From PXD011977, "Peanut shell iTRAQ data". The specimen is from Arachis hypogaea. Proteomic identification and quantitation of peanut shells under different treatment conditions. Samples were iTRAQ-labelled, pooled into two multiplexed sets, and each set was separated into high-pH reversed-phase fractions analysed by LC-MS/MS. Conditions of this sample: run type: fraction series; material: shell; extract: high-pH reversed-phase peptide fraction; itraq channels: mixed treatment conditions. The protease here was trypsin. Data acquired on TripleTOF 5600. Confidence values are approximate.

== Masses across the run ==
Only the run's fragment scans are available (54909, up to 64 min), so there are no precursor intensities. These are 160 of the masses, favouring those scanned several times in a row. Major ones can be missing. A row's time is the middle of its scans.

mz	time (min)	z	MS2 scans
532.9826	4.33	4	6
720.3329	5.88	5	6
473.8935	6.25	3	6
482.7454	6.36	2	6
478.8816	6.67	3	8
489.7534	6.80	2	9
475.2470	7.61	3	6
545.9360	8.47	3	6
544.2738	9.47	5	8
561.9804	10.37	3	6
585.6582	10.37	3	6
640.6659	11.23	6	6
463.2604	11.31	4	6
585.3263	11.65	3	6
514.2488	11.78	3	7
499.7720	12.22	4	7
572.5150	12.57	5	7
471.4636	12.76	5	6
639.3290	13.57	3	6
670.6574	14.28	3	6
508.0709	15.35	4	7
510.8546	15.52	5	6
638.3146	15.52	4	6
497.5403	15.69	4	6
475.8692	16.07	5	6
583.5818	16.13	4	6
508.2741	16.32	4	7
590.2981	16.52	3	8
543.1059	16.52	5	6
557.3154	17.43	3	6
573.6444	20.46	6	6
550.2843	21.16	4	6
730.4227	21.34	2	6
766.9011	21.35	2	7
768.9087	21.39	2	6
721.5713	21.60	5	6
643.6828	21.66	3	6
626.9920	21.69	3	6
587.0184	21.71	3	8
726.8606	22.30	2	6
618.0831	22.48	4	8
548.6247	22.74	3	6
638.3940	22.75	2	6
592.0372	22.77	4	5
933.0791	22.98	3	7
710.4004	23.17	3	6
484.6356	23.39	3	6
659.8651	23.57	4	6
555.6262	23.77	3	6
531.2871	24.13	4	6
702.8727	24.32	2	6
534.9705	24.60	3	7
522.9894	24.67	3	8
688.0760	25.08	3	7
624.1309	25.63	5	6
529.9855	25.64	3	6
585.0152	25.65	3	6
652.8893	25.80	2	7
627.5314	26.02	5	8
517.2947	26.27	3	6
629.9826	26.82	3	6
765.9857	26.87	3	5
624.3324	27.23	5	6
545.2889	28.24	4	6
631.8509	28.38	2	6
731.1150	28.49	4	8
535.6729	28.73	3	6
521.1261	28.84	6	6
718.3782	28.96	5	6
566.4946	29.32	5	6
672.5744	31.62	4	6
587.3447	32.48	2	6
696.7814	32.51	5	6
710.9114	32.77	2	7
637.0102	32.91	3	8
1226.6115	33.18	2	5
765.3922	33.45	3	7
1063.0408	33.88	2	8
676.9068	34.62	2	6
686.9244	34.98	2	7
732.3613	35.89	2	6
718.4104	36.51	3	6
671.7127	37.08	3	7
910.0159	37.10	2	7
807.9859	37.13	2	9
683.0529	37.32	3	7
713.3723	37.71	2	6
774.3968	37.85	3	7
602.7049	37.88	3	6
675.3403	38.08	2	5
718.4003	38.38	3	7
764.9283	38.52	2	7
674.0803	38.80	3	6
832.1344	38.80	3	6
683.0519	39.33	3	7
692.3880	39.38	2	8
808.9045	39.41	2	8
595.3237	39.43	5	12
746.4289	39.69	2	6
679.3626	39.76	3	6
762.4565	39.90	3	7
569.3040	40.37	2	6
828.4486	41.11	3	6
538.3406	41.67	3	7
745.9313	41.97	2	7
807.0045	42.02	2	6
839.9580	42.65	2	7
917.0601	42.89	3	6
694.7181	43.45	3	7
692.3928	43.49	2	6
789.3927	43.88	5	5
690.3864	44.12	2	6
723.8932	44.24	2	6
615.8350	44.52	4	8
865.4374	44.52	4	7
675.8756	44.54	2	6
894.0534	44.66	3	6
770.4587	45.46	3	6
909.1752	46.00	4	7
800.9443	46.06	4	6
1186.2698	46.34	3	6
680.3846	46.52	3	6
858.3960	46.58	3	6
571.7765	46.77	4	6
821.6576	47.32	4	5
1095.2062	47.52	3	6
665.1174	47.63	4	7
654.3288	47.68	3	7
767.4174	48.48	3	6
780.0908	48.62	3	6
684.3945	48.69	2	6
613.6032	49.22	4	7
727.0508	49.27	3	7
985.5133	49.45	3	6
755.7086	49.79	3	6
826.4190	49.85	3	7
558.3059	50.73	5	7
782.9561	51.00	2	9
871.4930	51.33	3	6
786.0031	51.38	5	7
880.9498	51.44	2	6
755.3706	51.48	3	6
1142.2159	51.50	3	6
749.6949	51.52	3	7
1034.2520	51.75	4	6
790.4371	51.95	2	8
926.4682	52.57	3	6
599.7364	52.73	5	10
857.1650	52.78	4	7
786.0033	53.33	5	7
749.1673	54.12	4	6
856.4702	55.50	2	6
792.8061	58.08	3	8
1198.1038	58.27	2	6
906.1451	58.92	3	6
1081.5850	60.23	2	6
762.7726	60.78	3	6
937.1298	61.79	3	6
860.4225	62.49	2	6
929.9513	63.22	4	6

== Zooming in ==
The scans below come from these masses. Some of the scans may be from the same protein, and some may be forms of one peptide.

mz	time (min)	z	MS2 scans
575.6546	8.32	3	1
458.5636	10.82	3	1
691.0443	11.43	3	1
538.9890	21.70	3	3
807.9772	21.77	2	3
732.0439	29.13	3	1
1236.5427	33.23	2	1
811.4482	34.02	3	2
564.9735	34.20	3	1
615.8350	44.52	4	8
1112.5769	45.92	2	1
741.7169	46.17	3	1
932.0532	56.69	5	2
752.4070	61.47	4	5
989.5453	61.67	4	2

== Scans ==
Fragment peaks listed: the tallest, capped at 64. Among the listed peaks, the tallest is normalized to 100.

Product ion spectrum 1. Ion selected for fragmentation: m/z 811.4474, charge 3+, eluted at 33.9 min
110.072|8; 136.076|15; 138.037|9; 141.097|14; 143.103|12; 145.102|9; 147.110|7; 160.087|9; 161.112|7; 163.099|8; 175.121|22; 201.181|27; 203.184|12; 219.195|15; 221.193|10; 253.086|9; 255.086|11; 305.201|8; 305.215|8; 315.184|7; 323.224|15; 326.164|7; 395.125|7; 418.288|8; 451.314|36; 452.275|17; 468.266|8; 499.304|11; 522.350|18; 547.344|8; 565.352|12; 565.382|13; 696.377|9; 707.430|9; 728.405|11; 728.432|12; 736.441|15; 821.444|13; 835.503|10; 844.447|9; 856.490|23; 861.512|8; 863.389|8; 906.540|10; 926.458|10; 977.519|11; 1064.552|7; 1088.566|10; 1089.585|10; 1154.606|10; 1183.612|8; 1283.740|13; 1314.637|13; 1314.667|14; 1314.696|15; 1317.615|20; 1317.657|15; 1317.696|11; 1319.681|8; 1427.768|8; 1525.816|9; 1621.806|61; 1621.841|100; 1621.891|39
Matched peaks:
* 451.31 = y1
* 856.49 = b4
* 522.35 = y2
* 452.28 = b1
* 736.44 = y4
* 136.08 = Y immonium
* 1314.67 = b9
* 565.35 = b2
* 728.43 = b3
* 906.54 = y6
* 835.50 = y5
* 844.45 = y14-NH3(2+)
* 547.34 = b2-H2O
* 1427.77 = b10
Proposed peptide: [iTRAQ8plex]-FLYQGGQTDIVAVDVAK[iTRAQ8plex] [99%]

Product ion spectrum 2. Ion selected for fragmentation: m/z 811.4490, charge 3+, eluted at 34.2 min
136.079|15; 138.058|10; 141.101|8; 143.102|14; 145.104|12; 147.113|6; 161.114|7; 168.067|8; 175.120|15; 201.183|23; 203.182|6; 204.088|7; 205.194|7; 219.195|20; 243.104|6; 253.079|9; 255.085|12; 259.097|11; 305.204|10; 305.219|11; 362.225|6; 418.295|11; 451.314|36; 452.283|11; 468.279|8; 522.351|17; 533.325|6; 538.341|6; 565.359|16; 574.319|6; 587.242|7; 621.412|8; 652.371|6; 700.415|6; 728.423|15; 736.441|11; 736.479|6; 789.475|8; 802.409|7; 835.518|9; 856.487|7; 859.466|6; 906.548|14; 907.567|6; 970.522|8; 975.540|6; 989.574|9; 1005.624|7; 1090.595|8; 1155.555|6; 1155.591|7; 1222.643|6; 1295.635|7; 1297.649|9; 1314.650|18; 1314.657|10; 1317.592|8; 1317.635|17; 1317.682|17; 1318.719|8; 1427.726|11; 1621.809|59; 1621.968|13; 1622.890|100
The same precursor as scan 1 and at about the same time. Recurring here: scan 1's b3, b4, b9, y1, y2, y4, y5 and y6.
Matched peaks:
* 451.31 = y1
* 522.35 = y2
* 565.36 = b2
* 728.42 = b3
* 906.55 = y6
* 736.44 = y4
* 452.28 = b1
* 1427.73 = b10
* 1314.66 = b9
* 835.52 = y5
* 1297.65 = b9-NH3
* 621.41 = y3
* 970.52 = b6
* 856.49 = b4
* 1005.62 = y7
* 243.10 = QGG internal
* 700.42 = a3
Proposed peptide: [iTRAQ8plex]-FLYQGGQTDIVAVDVAK[iTRAQ8plex] [99%]

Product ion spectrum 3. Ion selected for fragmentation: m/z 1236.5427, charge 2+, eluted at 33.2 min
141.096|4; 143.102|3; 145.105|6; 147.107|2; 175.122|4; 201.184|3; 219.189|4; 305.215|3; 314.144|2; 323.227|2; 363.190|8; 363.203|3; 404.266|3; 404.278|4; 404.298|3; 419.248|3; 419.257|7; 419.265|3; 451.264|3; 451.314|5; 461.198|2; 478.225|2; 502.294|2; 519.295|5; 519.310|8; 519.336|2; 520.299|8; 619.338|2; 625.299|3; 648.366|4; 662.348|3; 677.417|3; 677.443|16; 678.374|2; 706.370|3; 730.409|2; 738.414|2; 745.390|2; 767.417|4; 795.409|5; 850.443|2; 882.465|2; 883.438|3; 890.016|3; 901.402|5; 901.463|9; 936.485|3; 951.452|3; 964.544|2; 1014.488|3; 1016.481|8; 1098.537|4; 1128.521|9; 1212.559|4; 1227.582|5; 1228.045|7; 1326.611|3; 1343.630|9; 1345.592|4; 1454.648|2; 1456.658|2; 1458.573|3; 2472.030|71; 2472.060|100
Matched peaks:
* 901.46 = y7
* 1016.48 = y8
* 519.31 = b2
* 1228.05 = parent-NH3(2+)
* 795.41 = b4
* 1227.58 = parent-H2O(2+)
* 648.37 = b3
* 1212.56 = b8
* 175.12 = y1
* 404.28 = b1
* 1098.54 = b7
* 883.44 = y7-H2O
* 625.30 = y5
* 305.22 = tag ion
* 363.20 = y3
* 1456.66 = b10
* 882.47 = b5
* 461.20 = y4-NH3
* 478.23 = y4
Proposed peptide: [iTRAQ8plex]-VDEFSSENEDDYIFDSTR [90%]

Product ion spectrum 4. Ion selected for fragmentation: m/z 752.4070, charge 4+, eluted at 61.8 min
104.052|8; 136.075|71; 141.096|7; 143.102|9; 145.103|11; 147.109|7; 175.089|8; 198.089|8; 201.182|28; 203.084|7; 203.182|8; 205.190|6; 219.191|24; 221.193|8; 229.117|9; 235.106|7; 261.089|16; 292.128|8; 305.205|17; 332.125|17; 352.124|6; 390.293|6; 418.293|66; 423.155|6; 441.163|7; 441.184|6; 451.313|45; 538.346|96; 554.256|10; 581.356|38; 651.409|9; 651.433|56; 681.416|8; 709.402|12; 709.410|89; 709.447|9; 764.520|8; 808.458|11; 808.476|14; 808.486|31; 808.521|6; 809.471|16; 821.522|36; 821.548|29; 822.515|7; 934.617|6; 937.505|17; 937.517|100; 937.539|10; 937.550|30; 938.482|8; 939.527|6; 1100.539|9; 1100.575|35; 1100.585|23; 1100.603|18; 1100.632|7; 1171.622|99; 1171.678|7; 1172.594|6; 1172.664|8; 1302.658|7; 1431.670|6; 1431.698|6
Matched peaks:
* 1171.62 = b7
* 538.35 = y2
* 709.41 = b3
* 136.08 = Y immonium
* 418.29 = b1
* 651.43 = y3
* 451.31 = y1
* 581.36 = b2
* 808.49 = b4
* 821.55 = y5
* 1100.59 = b6
* 332.13 = AME internal
* 261.09 = ME internal
* 937.54 = b5
* 229.12 = VE internal
* 681.42 = a3
* 292.13 = YQ internal
* 104.05 = M immonium
* 764.52 = y4
* 175.09 = AM-CO internal
* 1302.66 = b8
* 203.08 = AM internal
* 235.11 = YA internal
* 1431.70 = b9
* 390.29 = a1
* 934.62 = y6
Proposed peptide: [iTRAQ8plex]-LYQVEYAMEAIGNAGSAIGILSK[iTRAQ8plex] [70%]; [iTRAQ8plex]-LYQVEYAMEAIGNAGTAIGVLSK[iTRAQ8plex] [25%]

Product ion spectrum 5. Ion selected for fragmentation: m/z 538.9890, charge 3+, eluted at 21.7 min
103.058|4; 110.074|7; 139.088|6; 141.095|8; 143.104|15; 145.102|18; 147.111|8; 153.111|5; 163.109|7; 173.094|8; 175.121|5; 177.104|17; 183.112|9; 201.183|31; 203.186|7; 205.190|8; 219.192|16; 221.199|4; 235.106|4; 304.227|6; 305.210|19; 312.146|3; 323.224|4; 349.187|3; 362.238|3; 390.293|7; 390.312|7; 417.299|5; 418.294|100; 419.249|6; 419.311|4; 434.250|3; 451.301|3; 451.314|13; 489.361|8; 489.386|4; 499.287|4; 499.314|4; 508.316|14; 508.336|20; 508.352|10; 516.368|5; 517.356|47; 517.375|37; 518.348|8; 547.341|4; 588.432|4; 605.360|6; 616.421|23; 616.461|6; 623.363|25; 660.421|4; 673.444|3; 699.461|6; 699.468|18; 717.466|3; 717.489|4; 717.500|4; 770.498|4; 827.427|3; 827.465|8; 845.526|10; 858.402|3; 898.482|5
Matched peaks:
* 418.29 = b1
* 517.36 = b2
* 623.36 = y3
* 616.42 = b3
* 508.34 = y2
* 305.21 = tag ion
* 699.47 = b4-H2O
* 451.31 = y1
* 845.53 = b6
* 827.47 = y5
* 489.36 = a2
* 390.29 = a1
* 605.36 = y3-H2O
* 898.48 = y6
* 717.49 = b4
* 770.50 = b5-H2O
* 588.43 = a3
Proposed peptide: [iTRAQ8plex]-LVVTAGFDGK[iTRAQ8plex] [99%]

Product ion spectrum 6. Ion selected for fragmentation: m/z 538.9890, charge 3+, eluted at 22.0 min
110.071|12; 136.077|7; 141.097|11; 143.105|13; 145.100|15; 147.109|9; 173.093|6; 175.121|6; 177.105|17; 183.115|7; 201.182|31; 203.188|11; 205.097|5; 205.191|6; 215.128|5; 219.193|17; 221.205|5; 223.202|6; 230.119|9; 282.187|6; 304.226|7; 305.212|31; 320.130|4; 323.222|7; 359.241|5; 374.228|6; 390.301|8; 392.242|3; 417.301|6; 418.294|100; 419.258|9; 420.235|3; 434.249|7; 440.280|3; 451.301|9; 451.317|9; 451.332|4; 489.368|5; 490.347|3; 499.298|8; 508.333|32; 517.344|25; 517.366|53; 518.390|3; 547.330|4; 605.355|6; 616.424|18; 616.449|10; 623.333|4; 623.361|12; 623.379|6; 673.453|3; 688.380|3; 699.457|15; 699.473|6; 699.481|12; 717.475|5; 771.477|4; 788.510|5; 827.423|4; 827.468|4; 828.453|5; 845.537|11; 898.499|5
The same precursor as scan 5 and at about the same time. Recurring here: scan 5's b3, b4, b6, y1, y2, y3, y5 and y6.
Matched peaks:
* 418.29 = b1
* 517.37 = b2
* 508.33 = y2
* 305.21 = tag ion
* 616.42 = b3
* 623.36 = y3
* 845.54 = b6
* 451.32 = y1
* 390.30 = a1
* 605.36 = y3-H2O
* 699.47 = b4-H2O
* 717.48 = b4
* 788.51 = b5
* 489.37 = a2
* 205.10 = GF internal
* 898.50 = y6
* 827.47 = y5
Proposed peptide: [iTRAQ8plex]-LVVTAGFDGK[iTRAQ8plex] [99%]

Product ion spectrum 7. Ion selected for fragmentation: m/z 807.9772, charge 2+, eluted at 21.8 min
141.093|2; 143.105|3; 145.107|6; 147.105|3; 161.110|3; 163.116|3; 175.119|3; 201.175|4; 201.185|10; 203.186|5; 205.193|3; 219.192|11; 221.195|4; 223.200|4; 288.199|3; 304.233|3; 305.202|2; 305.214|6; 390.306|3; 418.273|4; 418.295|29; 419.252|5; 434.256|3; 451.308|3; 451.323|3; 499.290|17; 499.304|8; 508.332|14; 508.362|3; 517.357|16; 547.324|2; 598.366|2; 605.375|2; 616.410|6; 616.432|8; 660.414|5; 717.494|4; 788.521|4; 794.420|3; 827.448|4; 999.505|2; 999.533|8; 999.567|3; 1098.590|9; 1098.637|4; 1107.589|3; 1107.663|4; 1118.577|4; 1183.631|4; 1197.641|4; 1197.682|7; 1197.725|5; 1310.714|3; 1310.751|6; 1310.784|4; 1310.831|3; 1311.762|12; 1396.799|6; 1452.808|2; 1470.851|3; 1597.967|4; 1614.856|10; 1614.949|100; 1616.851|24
Same neutral mass as scan 5, in a different charge state and at about the same time. The peaks in common include that scan's b1, b2, b3, b4, y1, y2 and y5.
Matched peaks:
* 1614.95 = parent
* 418.30 = b1
* 517.36 = b2
* 508.33 = y2
* 1098.59 = y8
* 616.43 = b3
* 999.53 = y7
* 1197.68 = y9
* 717.49 = b4
* 827.45 = y5
* 788.52 = b5
* 451.32 = y1
* 390.31 = a1
Proposed peptide: [iTRAQ8plex]-LVVTAGFDGK[iTRAQ8plex] [99%]

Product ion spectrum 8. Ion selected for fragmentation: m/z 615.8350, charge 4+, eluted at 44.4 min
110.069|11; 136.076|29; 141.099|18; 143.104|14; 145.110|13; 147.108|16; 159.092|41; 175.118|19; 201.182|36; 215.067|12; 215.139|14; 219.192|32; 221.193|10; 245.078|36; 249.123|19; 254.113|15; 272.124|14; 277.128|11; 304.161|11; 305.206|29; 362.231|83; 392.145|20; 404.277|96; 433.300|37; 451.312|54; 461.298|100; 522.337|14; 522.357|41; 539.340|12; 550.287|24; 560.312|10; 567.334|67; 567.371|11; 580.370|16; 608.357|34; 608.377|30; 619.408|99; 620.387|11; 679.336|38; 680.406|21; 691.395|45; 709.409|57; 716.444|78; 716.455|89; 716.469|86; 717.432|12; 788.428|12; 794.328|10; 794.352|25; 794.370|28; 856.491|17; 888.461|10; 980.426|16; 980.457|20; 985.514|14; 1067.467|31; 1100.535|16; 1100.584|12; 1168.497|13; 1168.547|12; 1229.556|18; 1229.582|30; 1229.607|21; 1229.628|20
Matched peaks:
* 461.30 = b2
* 619.41 = y3
* 716.46 = y4
* 362.23 = b1
* 709.41 = b4
* 451.31 = y1
* 691.40 = b4-H2O
* 522.36 = y2
* 433.30 = a2
* 608.38 = b3
* 1229.61 = b8
* 392.15 = FED internal
* 856.49 = b5
* 1100.54 = b7
* 580.37 = a3
* 985.51 = b6
Proposed peptide: [iTRAQ8plex]-GVFTFEDEITSTLPPAK[iTRAQ8plex] [99%]

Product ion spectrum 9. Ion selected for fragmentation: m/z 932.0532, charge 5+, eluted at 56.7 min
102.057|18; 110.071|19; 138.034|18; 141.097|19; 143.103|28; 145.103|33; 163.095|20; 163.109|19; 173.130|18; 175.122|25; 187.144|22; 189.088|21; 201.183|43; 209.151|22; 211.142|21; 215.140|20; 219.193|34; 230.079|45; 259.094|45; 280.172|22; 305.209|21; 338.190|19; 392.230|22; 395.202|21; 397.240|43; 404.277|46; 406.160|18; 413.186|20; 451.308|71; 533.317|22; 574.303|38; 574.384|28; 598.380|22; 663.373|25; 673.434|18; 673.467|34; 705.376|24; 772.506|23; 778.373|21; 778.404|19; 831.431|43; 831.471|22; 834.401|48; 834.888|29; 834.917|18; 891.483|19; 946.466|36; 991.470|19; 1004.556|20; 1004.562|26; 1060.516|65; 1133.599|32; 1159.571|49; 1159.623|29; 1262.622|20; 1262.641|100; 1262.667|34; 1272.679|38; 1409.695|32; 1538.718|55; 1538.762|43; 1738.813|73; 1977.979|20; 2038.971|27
Matched peaks:
* 1262.64 = b8
* 1738.81 = b12
* 1060.52 = y9
* 1159.57 = y10
* 834.40 = b11(2+)
* 831.43 = y7
* 1538.76 = b10
* 574.30 = y4
* 1272.68 = y11
* 946.47 = y8
* 1133.60 = b7
* 1409.70 = b9
* 2038.97 = b16
* 1004.56 = b6
* 175.12 = y1
* 663.37 = b3
* 705.38 = b9(2+)
* 187.14 = LT-CO internal
* 395.20 = TGVH internal
* 305.21 = tag ion
* 215.14 = LT internal
* 891.48 = b5
* 110.07 = H immonium
* 778.40 = b4
* 991.47 = b15(2+)
* 406.16 = EEF internal
Proposed peptide: [iTRAQ8plex]-SRDDLLEEFEEAAN[Deamidated]GGVQSLTLGALDNSFLVNDTGVHVYR [70%]; another sequence or form [30%]

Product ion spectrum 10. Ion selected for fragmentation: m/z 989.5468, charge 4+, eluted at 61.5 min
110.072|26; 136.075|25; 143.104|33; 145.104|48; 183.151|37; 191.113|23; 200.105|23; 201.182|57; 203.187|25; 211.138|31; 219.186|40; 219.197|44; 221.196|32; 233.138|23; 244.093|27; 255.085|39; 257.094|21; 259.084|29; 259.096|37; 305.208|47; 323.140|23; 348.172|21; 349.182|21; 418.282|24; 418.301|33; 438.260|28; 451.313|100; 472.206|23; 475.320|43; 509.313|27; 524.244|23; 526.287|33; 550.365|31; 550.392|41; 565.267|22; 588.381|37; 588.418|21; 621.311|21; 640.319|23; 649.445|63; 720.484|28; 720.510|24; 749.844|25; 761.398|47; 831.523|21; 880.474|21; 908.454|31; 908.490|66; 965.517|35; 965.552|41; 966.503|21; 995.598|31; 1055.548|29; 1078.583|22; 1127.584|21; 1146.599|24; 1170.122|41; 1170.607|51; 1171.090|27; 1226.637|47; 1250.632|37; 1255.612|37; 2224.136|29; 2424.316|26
Matched peaks:
* 451.31 = y1
* 649.45 = y3
* 305.21 = tag ion
* 1226.64 = b20(2+)
* 475.32 = b2
* 1170.12 = b19(2+)
* 550.39 = y2
* 1250.63 = b9
* 965.52 = b6
* 418.30 = b1
* 995.60 = y6
* 2224.14 = b18
* 720.48 = y4
* 110.07 = H immonium
* 1078.58 = b7
* 831.52 = y5-NH3
Proposed peptide: [iTRAQ8plex]-LGLFDDIN[Deamidated]GIQAHNPSILDLPLINAFQAVVK[iTRAQ8plex] [85%]; another sequence or form [15%]

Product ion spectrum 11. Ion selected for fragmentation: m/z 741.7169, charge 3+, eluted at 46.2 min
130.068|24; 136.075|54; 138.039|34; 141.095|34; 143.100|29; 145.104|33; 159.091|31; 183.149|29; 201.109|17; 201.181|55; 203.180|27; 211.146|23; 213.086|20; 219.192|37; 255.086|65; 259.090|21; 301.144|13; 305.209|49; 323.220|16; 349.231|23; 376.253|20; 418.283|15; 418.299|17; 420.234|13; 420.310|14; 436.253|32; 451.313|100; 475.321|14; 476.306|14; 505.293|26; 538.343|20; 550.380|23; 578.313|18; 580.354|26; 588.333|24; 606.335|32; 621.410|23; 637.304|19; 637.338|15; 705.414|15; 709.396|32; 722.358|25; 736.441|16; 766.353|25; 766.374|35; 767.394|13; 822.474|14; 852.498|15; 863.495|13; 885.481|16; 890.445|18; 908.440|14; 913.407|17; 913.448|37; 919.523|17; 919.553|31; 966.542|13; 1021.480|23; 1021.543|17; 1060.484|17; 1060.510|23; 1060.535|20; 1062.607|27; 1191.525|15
Matched peaks:
* 451.31 = y1
* 913.45 = b5
* 766.37 = b4
* 436.25 = b1
* 709.40 = y3
* 919.55 = y5
* 580.35 = y2
* 1060.51 = b6
* 637.34 = b3
* 1191.53 = b7
* 822.47 = y4
Proposed peptide: [iTRAQ8plex]-MSNEFFMLPLEEK[iTRAQ8plex] [99%]

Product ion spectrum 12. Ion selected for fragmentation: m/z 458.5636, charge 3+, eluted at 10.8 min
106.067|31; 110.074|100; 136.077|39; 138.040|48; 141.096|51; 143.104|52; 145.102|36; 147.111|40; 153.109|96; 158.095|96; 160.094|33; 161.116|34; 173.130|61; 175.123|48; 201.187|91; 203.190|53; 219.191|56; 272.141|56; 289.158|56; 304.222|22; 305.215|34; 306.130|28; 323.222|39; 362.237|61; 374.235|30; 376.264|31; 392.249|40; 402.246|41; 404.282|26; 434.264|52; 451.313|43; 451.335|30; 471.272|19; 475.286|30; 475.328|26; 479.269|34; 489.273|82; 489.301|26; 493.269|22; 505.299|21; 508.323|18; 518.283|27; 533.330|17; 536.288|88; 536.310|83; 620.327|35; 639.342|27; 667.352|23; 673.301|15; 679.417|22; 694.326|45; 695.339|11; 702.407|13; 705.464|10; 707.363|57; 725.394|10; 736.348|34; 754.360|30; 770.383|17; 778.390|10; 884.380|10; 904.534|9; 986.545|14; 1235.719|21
Matched peaks:
* 158.10 = y1-NH3
* 536.29 = b3
* 489.27 = y5
* 707.36 = y7
* 289.16 = y3
* 402.25 = y4
* 392.25 = b1
* 620.33 = y6
* 479.27 = b2
* 736.35 = b5-H2O
* 754.36 = b5
* 639.34 = a4
* 518.28 = b3-H2O
* 667.35 = b4
* 471.27 = y5-H2O
Proposed peptide: [iTRAQ8plex]-SSGMSMSIGGR [99%]

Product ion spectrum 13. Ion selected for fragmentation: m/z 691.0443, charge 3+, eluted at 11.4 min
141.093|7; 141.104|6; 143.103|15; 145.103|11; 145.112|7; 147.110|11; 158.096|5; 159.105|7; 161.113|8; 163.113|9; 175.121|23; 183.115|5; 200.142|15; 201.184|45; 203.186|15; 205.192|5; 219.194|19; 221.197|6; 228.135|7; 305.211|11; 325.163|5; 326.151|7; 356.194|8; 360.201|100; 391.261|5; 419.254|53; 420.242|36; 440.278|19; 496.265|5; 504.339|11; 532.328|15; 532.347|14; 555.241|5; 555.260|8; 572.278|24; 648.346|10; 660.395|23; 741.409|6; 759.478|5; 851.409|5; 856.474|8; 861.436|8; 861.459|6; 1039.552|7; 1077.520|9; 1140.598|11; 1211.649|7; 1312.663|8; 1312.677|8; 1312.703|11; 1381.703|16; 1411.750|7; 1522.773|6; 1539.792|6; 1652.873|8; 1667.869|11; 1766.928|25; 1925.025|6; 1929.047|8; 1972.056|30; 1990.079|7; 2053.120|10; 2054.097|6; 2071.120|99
Matched peaks: none
Proposed peptide: unassigned

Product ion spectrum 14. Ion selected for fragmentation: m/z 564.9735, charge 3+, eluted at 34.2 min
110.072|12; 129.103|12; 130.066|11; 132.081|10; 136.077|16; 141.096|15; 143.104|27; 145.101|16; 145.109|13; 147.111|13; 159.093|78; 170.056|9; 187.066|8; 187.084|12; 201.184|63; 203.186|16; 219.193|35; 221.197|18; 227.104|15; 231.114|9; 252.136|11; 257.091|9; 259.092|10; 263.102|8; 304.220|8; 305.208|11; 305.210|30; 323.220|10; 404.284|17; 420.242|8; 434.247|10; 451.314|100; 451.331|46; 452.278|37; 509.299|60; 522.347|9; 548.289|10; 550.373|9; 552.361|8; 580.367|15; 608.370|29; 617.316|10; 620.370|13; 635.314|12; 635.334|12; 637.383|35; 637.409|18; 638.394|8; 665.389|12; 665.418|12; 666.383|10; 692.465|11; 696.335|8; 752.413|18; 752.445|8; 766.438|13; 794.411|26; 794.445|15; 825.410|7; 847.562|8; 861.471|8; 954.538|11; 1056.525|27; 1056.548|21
Matched peaks:
* 451.31 = y1
* 159.09 = W immonium
* 509.30 = b2
* 452.28 = b1
* 637.38 = y2
* 305.21 = tag ion
* 608.37 = b3
* 1056.53 = b7
* 752.41 = y3
* 580.37 = a3
* 794.45 = b5
* 766.44 = a5
* 620.37 = y2-NH3
* 665.39 = b4
Proposed peptide: [iTRAQ8plex]-FGVGEFDWK[iTRAQ8plex] [99%]

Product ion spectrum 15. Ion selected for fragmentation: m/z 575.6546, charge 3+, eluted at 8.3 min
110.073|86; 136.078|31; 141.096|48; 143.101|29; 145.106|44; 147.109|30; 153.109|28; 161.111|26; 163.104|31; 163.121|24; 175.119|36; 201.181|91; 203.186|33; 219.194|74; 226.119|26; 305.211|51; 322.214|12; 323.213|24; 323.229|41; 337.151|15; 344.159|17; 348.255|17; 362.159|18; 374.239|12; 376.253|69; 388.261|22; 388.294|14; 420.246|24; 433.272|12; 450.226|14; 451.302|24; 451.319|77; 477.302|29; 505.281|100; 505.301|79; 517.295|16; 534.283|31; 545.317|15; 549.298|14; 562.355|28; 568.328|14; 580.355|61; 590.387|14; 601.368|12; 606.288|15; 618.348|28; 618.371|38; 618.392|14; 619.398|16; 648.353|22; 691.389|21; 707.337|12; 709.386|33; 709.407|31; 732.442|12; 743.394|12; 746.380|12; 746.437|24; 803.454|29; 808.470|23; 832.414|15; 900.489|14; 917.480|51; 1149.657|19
Matched peaks:
* 505.30 = b2
* 451.32 = y1
* 376.25 = b1
* 580.36 = y2
* 618.37 = b3
* 709.41 = y3
* 803.45 = b5
* 477.30 = a2
* 562.36 = y2-H2O
* 746.44 = b4
* 808.47 = y4
* 691.39 = y3-H2O
* 348.26 = a1
* 590.39 = a3
* 900.49 = b6-NH3
Proposed peptide: [iTRAQ8plex]-AEIQGNVEEK[iTRAQ8plex] [99%]

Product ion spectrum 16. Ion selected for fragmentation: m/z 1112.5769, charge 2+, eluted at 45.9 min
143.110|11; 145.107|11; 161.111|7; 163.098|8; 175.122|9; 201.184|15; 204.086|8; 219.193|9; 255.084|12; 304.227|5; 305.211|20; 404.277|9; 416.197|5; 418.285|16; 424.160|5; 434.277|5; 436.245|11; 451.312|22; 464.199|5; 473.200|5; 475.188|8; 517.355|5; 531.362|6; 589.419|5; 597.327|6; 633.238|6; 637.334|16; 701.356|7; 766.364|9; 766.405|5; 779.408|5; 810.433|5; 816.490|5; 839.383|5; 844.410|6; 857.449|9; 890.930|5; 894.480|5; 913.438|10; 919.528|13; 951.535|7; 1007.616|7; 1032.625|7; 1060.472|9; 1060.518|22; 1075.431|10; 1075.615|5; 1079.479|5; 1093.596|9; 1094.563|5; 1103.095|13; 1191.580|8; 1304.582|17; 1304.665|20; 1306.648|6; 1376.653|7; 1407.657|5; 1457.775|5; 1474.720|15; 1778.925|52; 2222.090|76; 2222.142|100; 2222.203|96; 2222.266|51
Matched peaks:
* 451.31 = y1
* 1060.52 = b6
* 305.21 = tag ion
* 637.33 = b3
* 919.53 = y5
* 1103.10 = parent-H2O(2+)
* 436.25 = b1
* 913.44 = b5
* 766.36 = b4
* 1032.63 = y6
* 1457.78 = y9
* 894.48 = y12(2+)
Proposed peptide: [iTRAQ8plex]-MSNEFFMLPLEEK[iTRAQ8plex] isolated at M+1 [85%]; another sequence or form [15%]

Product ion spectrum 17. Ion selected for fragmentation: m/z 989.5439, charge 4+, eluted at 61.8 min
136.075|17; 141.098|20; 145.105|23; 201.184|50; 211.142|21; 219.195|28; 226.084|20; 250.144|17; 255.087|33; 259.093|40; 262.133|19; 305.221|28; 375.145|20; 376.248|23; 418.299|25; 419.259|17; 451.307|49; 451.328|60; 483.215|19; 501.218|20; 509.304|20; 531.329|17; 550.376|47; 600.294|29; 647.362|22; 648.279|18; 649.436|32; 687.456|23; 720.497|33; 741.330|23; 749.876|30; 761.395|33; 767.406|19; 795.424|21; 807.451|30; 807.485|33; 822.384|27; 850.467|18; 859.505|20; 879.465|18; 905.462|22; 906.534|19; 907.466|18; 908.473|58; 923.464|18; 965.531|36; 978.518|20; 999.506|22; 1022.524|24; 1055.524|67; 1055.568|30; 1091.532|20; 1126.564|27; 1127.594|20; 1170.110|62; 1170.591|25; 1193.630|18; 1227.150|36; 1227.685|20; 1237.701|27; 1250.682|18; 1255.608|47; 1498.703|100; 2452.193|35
The same precursor as scan 10 and at about the same time. Shared peaks include that scan's b1, b6, b19(2+) and y4.
Matched peaks:
* 1170.11 = b19(2+)
* 550.38 = y2
* 965.53 = b6
* 720.50 = y4
* 418.30 = b1
* 999.51 = b16(2+)
* 850.47 = b13(2+)
* 907.47 = b14(2+)
* 1193.63 = b8
* 1250.68 = b9
Proposed peptide: [iTRAQ8plex]-LGLFDDIN[Deamidated]GIQAHNPSILDLPLINAFQAVVK[iTRAQ8plex] [70%]; another sequence or form [30%]

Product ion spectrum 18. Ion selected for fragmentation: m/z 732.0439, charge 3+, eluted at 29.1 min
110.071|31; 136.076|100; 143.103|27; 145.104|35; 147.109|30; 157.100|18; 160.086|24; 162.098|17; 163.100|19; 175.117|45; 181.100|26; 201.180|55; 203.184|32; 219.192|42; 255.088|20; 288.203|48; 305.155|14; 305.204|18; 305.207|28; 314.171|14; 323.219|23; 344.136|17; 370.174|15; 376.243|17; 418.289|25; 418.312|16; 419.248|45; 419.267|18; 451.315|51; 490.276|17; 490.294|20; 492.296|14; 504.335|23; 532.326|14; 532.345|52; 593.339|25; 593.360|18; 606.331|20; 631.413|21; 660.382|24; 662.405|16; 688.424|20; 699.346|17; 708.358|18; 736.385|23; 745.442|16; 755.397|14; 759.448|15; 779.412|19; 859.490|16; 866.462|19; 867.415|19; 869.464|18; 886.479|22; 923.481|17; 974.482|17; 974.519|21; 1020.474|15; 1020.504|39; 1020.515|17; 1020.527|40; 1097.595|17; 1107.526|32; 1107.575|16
Matched peaks:
* 532.35 = b2
* 175.12 = y1
* 1107.53 = y10
* 593.34 = y5
* 418.29 = b1
* 504.34 = a2
* 631.41 = b3
* 974.52 = b7
* 688.42 = b4
* 708.36 = y6
* 1020.52 = y9
* 859.49 = b6
* 745.44 = b5
* 492.30 = y4
* 305.16 = y2-NH3
Proposed peptide: [iTRAQ8plex]-LNVGGNDISPSQDTGLFR [99%]

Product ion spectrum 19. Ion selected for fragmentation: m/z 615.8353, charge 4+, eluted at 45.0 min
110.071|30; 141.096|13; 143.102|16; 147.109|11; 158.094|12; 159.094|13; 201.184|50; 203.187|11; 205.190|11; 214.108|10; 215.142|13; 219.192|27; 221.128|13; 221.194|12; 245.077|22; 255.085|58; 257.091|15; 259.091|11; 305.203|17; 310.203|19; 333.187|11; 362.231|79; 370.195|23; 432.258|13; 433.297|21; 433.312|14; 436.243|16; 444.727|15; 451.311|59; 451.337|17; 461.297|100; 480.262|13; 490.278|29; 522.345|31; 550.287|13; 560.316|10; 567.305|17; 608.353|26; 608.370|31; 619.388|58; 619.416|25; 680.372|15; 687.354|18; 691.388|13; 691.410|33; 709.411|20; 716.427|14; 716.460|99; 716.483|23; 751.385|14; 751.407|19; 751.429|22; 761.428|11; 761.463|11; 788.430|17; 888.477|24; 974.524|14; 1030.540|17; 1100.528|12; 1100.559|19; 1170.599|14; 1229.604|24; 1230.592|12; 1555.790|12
Same precursor as scan 8. Shared peaks include scan 8's b3, b4, b7, b8, y1, y2, y3 and y4.
Matched peaks:
* 461.30 = b2
* 716.46 = y4
* 362.23 = b1
* 451.31 = y1
* 691.41 = b4-H2O
* 522.35 = y2
* 608.37 = b3
* 619.42 = y3
* 1229.60 = b8
* 709.41 = b4
* 310.20 = y3(2+)
* 1100.56 = b7
* 433.31 = a2
Proposed peptide: [iTRAQ8plex]-GVFTFEDEITSTLPPAK[iTRAQ8plex] [99%]

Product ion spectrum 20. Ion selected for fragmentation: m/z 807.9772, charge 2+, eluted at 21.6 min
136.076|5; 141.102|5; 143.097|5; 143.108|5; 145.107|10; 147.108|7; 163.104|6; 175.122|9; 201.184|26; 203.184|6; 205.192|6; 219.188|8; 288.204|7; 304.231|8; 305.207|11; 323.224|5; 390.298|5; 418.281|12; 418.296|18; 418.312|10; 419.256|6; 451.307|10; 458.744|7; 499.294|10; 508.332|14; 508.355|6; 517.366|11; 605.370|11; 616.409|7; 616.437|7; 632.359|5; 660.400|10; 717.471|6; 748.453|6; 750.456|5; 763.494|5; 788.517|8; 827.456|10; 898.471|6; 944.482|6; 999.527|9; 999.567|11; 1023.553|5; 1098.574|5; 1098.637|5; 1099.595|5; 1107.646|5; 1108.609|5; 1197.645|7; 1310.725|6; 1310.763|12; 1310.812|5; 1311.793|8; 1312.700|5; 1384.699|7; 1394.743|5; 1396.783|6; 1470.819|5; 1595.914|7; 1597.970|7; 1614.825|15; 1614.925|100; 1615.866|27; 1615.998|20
The same precursor as scan 7 and at about the same time. Shared peaks include scan 7's b1, b2, b3, b5, y2, y5 and y7.
Matched peaks:
* 418.30 = b1
* 508.33 = y2
* 517.37 = b2
* 827.46 = y5
* 999.53 = y7
* 788.52 = b5
* 616.44 = b3
* 717.47 = b4
* 390.30 = a1
* 1107.65 = b8
Proposed peptide: [iTRAQ8plex]-LVVTAGFDGK[iTRAQ8plex] [90%]

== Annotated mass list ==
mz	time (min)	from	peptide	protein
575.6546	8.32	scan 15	[iTRAQ8plex]-AEIQGNVEEK[iTRAQ8plex]	Pantothenate kinase 2 (A0A444X7N7)
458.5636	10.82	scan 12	[iTRAQ8plex]-SSGMSMSIGGR	non-specific serine/threonine protein kinase (A0A444ZKY1)
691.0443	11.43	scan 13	no label	-
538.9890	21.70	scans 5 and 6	[iTRAQ8plex]-LVVTAGFDGK[iTRAQ8plex]	Expansin-like A2 (A0A445A7I7)
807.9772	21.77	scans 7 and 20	[iTRAQ8plex]-LVVTAGFDGK[iTRAQ8plex]	Expansin-like A2 (A0A445A7I7)
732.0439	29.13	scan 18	[iTRAQ8plex]-LNVGGNDISPSQDTGLFR	non-specific serine/threonine protein kinase (A0A444ZKY1)
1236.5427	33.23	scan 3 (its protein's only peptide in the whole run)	[iTRAQ8plex]-VDEFSSENEDDYIFDSTR	Histone-lysine N-methyltransferase (A0A444YQF6) (rests on one peptide)
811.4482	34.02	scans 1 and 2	[iTRAQ8plex]-FLYQGGQTDIVAVDVAK[iTRAQ8plex]	Expansin-like A2 (A0A445A7I7)
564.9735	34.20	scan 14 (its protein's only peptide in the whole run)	[iTRAQ8plex]-FGVGEFDWK[iTRAQ8plex]	CHD3-type chromatin-remodeling factor PICKLE (A0A444X676) (rests on one peptide)
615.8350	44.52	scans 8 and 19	[iTRAQ8plex]-GVFTFEDEITSTLPPAK[iTRAQ8plex]	a variant or close relative of Bet v I/Major latex protein domain-containing protein (A0A445AWT1)
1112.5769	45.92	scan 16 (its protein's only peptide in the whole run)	[iTRAQ8plex]-MSNEFFMLPLEEK[iTRAQ8plex] isolated at M+1	Fe2OG dioxygenase domain-containing protein (A0A444ZGE3) (rests on one peptide)
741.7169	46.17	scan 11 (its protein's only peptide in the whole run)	[iTRAQ8plex]-MSNEFFMLPLEEK[iTRAQ8plex]	Fe2OG dioxygenase domain-containing protein (A0A444ZGE3) (rests on one peptide)
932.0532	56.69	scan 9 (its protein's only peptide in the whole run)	[iTRAQ8plex]-SRDDLLEEFEEAAN[Deamidated]GGVQSLTLGALDNSFLVNDTGVHVYR (uncertain)	Uncharacterized protein (A0A445B6X0), if the peptide is right (rests on one peptide)
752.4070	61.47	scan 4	[iTRAQ8plex]-LYQVEYAMEAIGNAGSAIGILSK[iTRAQ8plex] (uncertain)	non-specific serine/threonine protein kinase (A0A444ZKY1), if the peptide is right
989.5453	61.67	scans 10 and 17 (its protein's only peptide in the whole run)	[iTRAQ8plex]-LGLFDDIN[Deamidated]GIQAHNPSILDLPLINAFQAVVK[iTRAQ8plex]	Glycoside hydrolase family 5 domain-containing protein (A0A444XWL3) (rests on one peptide)

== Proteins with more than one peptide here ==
- Scans 1, 2, 5, 6, 7 and 20: 2 peptides of Expansin-like A2 (Ahy_B03g067680, A0A445A7I7). These scans cover residues 165-181 and 212-221 of its 263 residues.
- Scans 12 and 18: 2 peptides of non-specific serine/threonine protein kinase (Ahy_B04g071544, A0A444ZKY1). These scans cover residues 427-444 and 1063-1073 of its 1098 residues. Scan 4 may belong here too.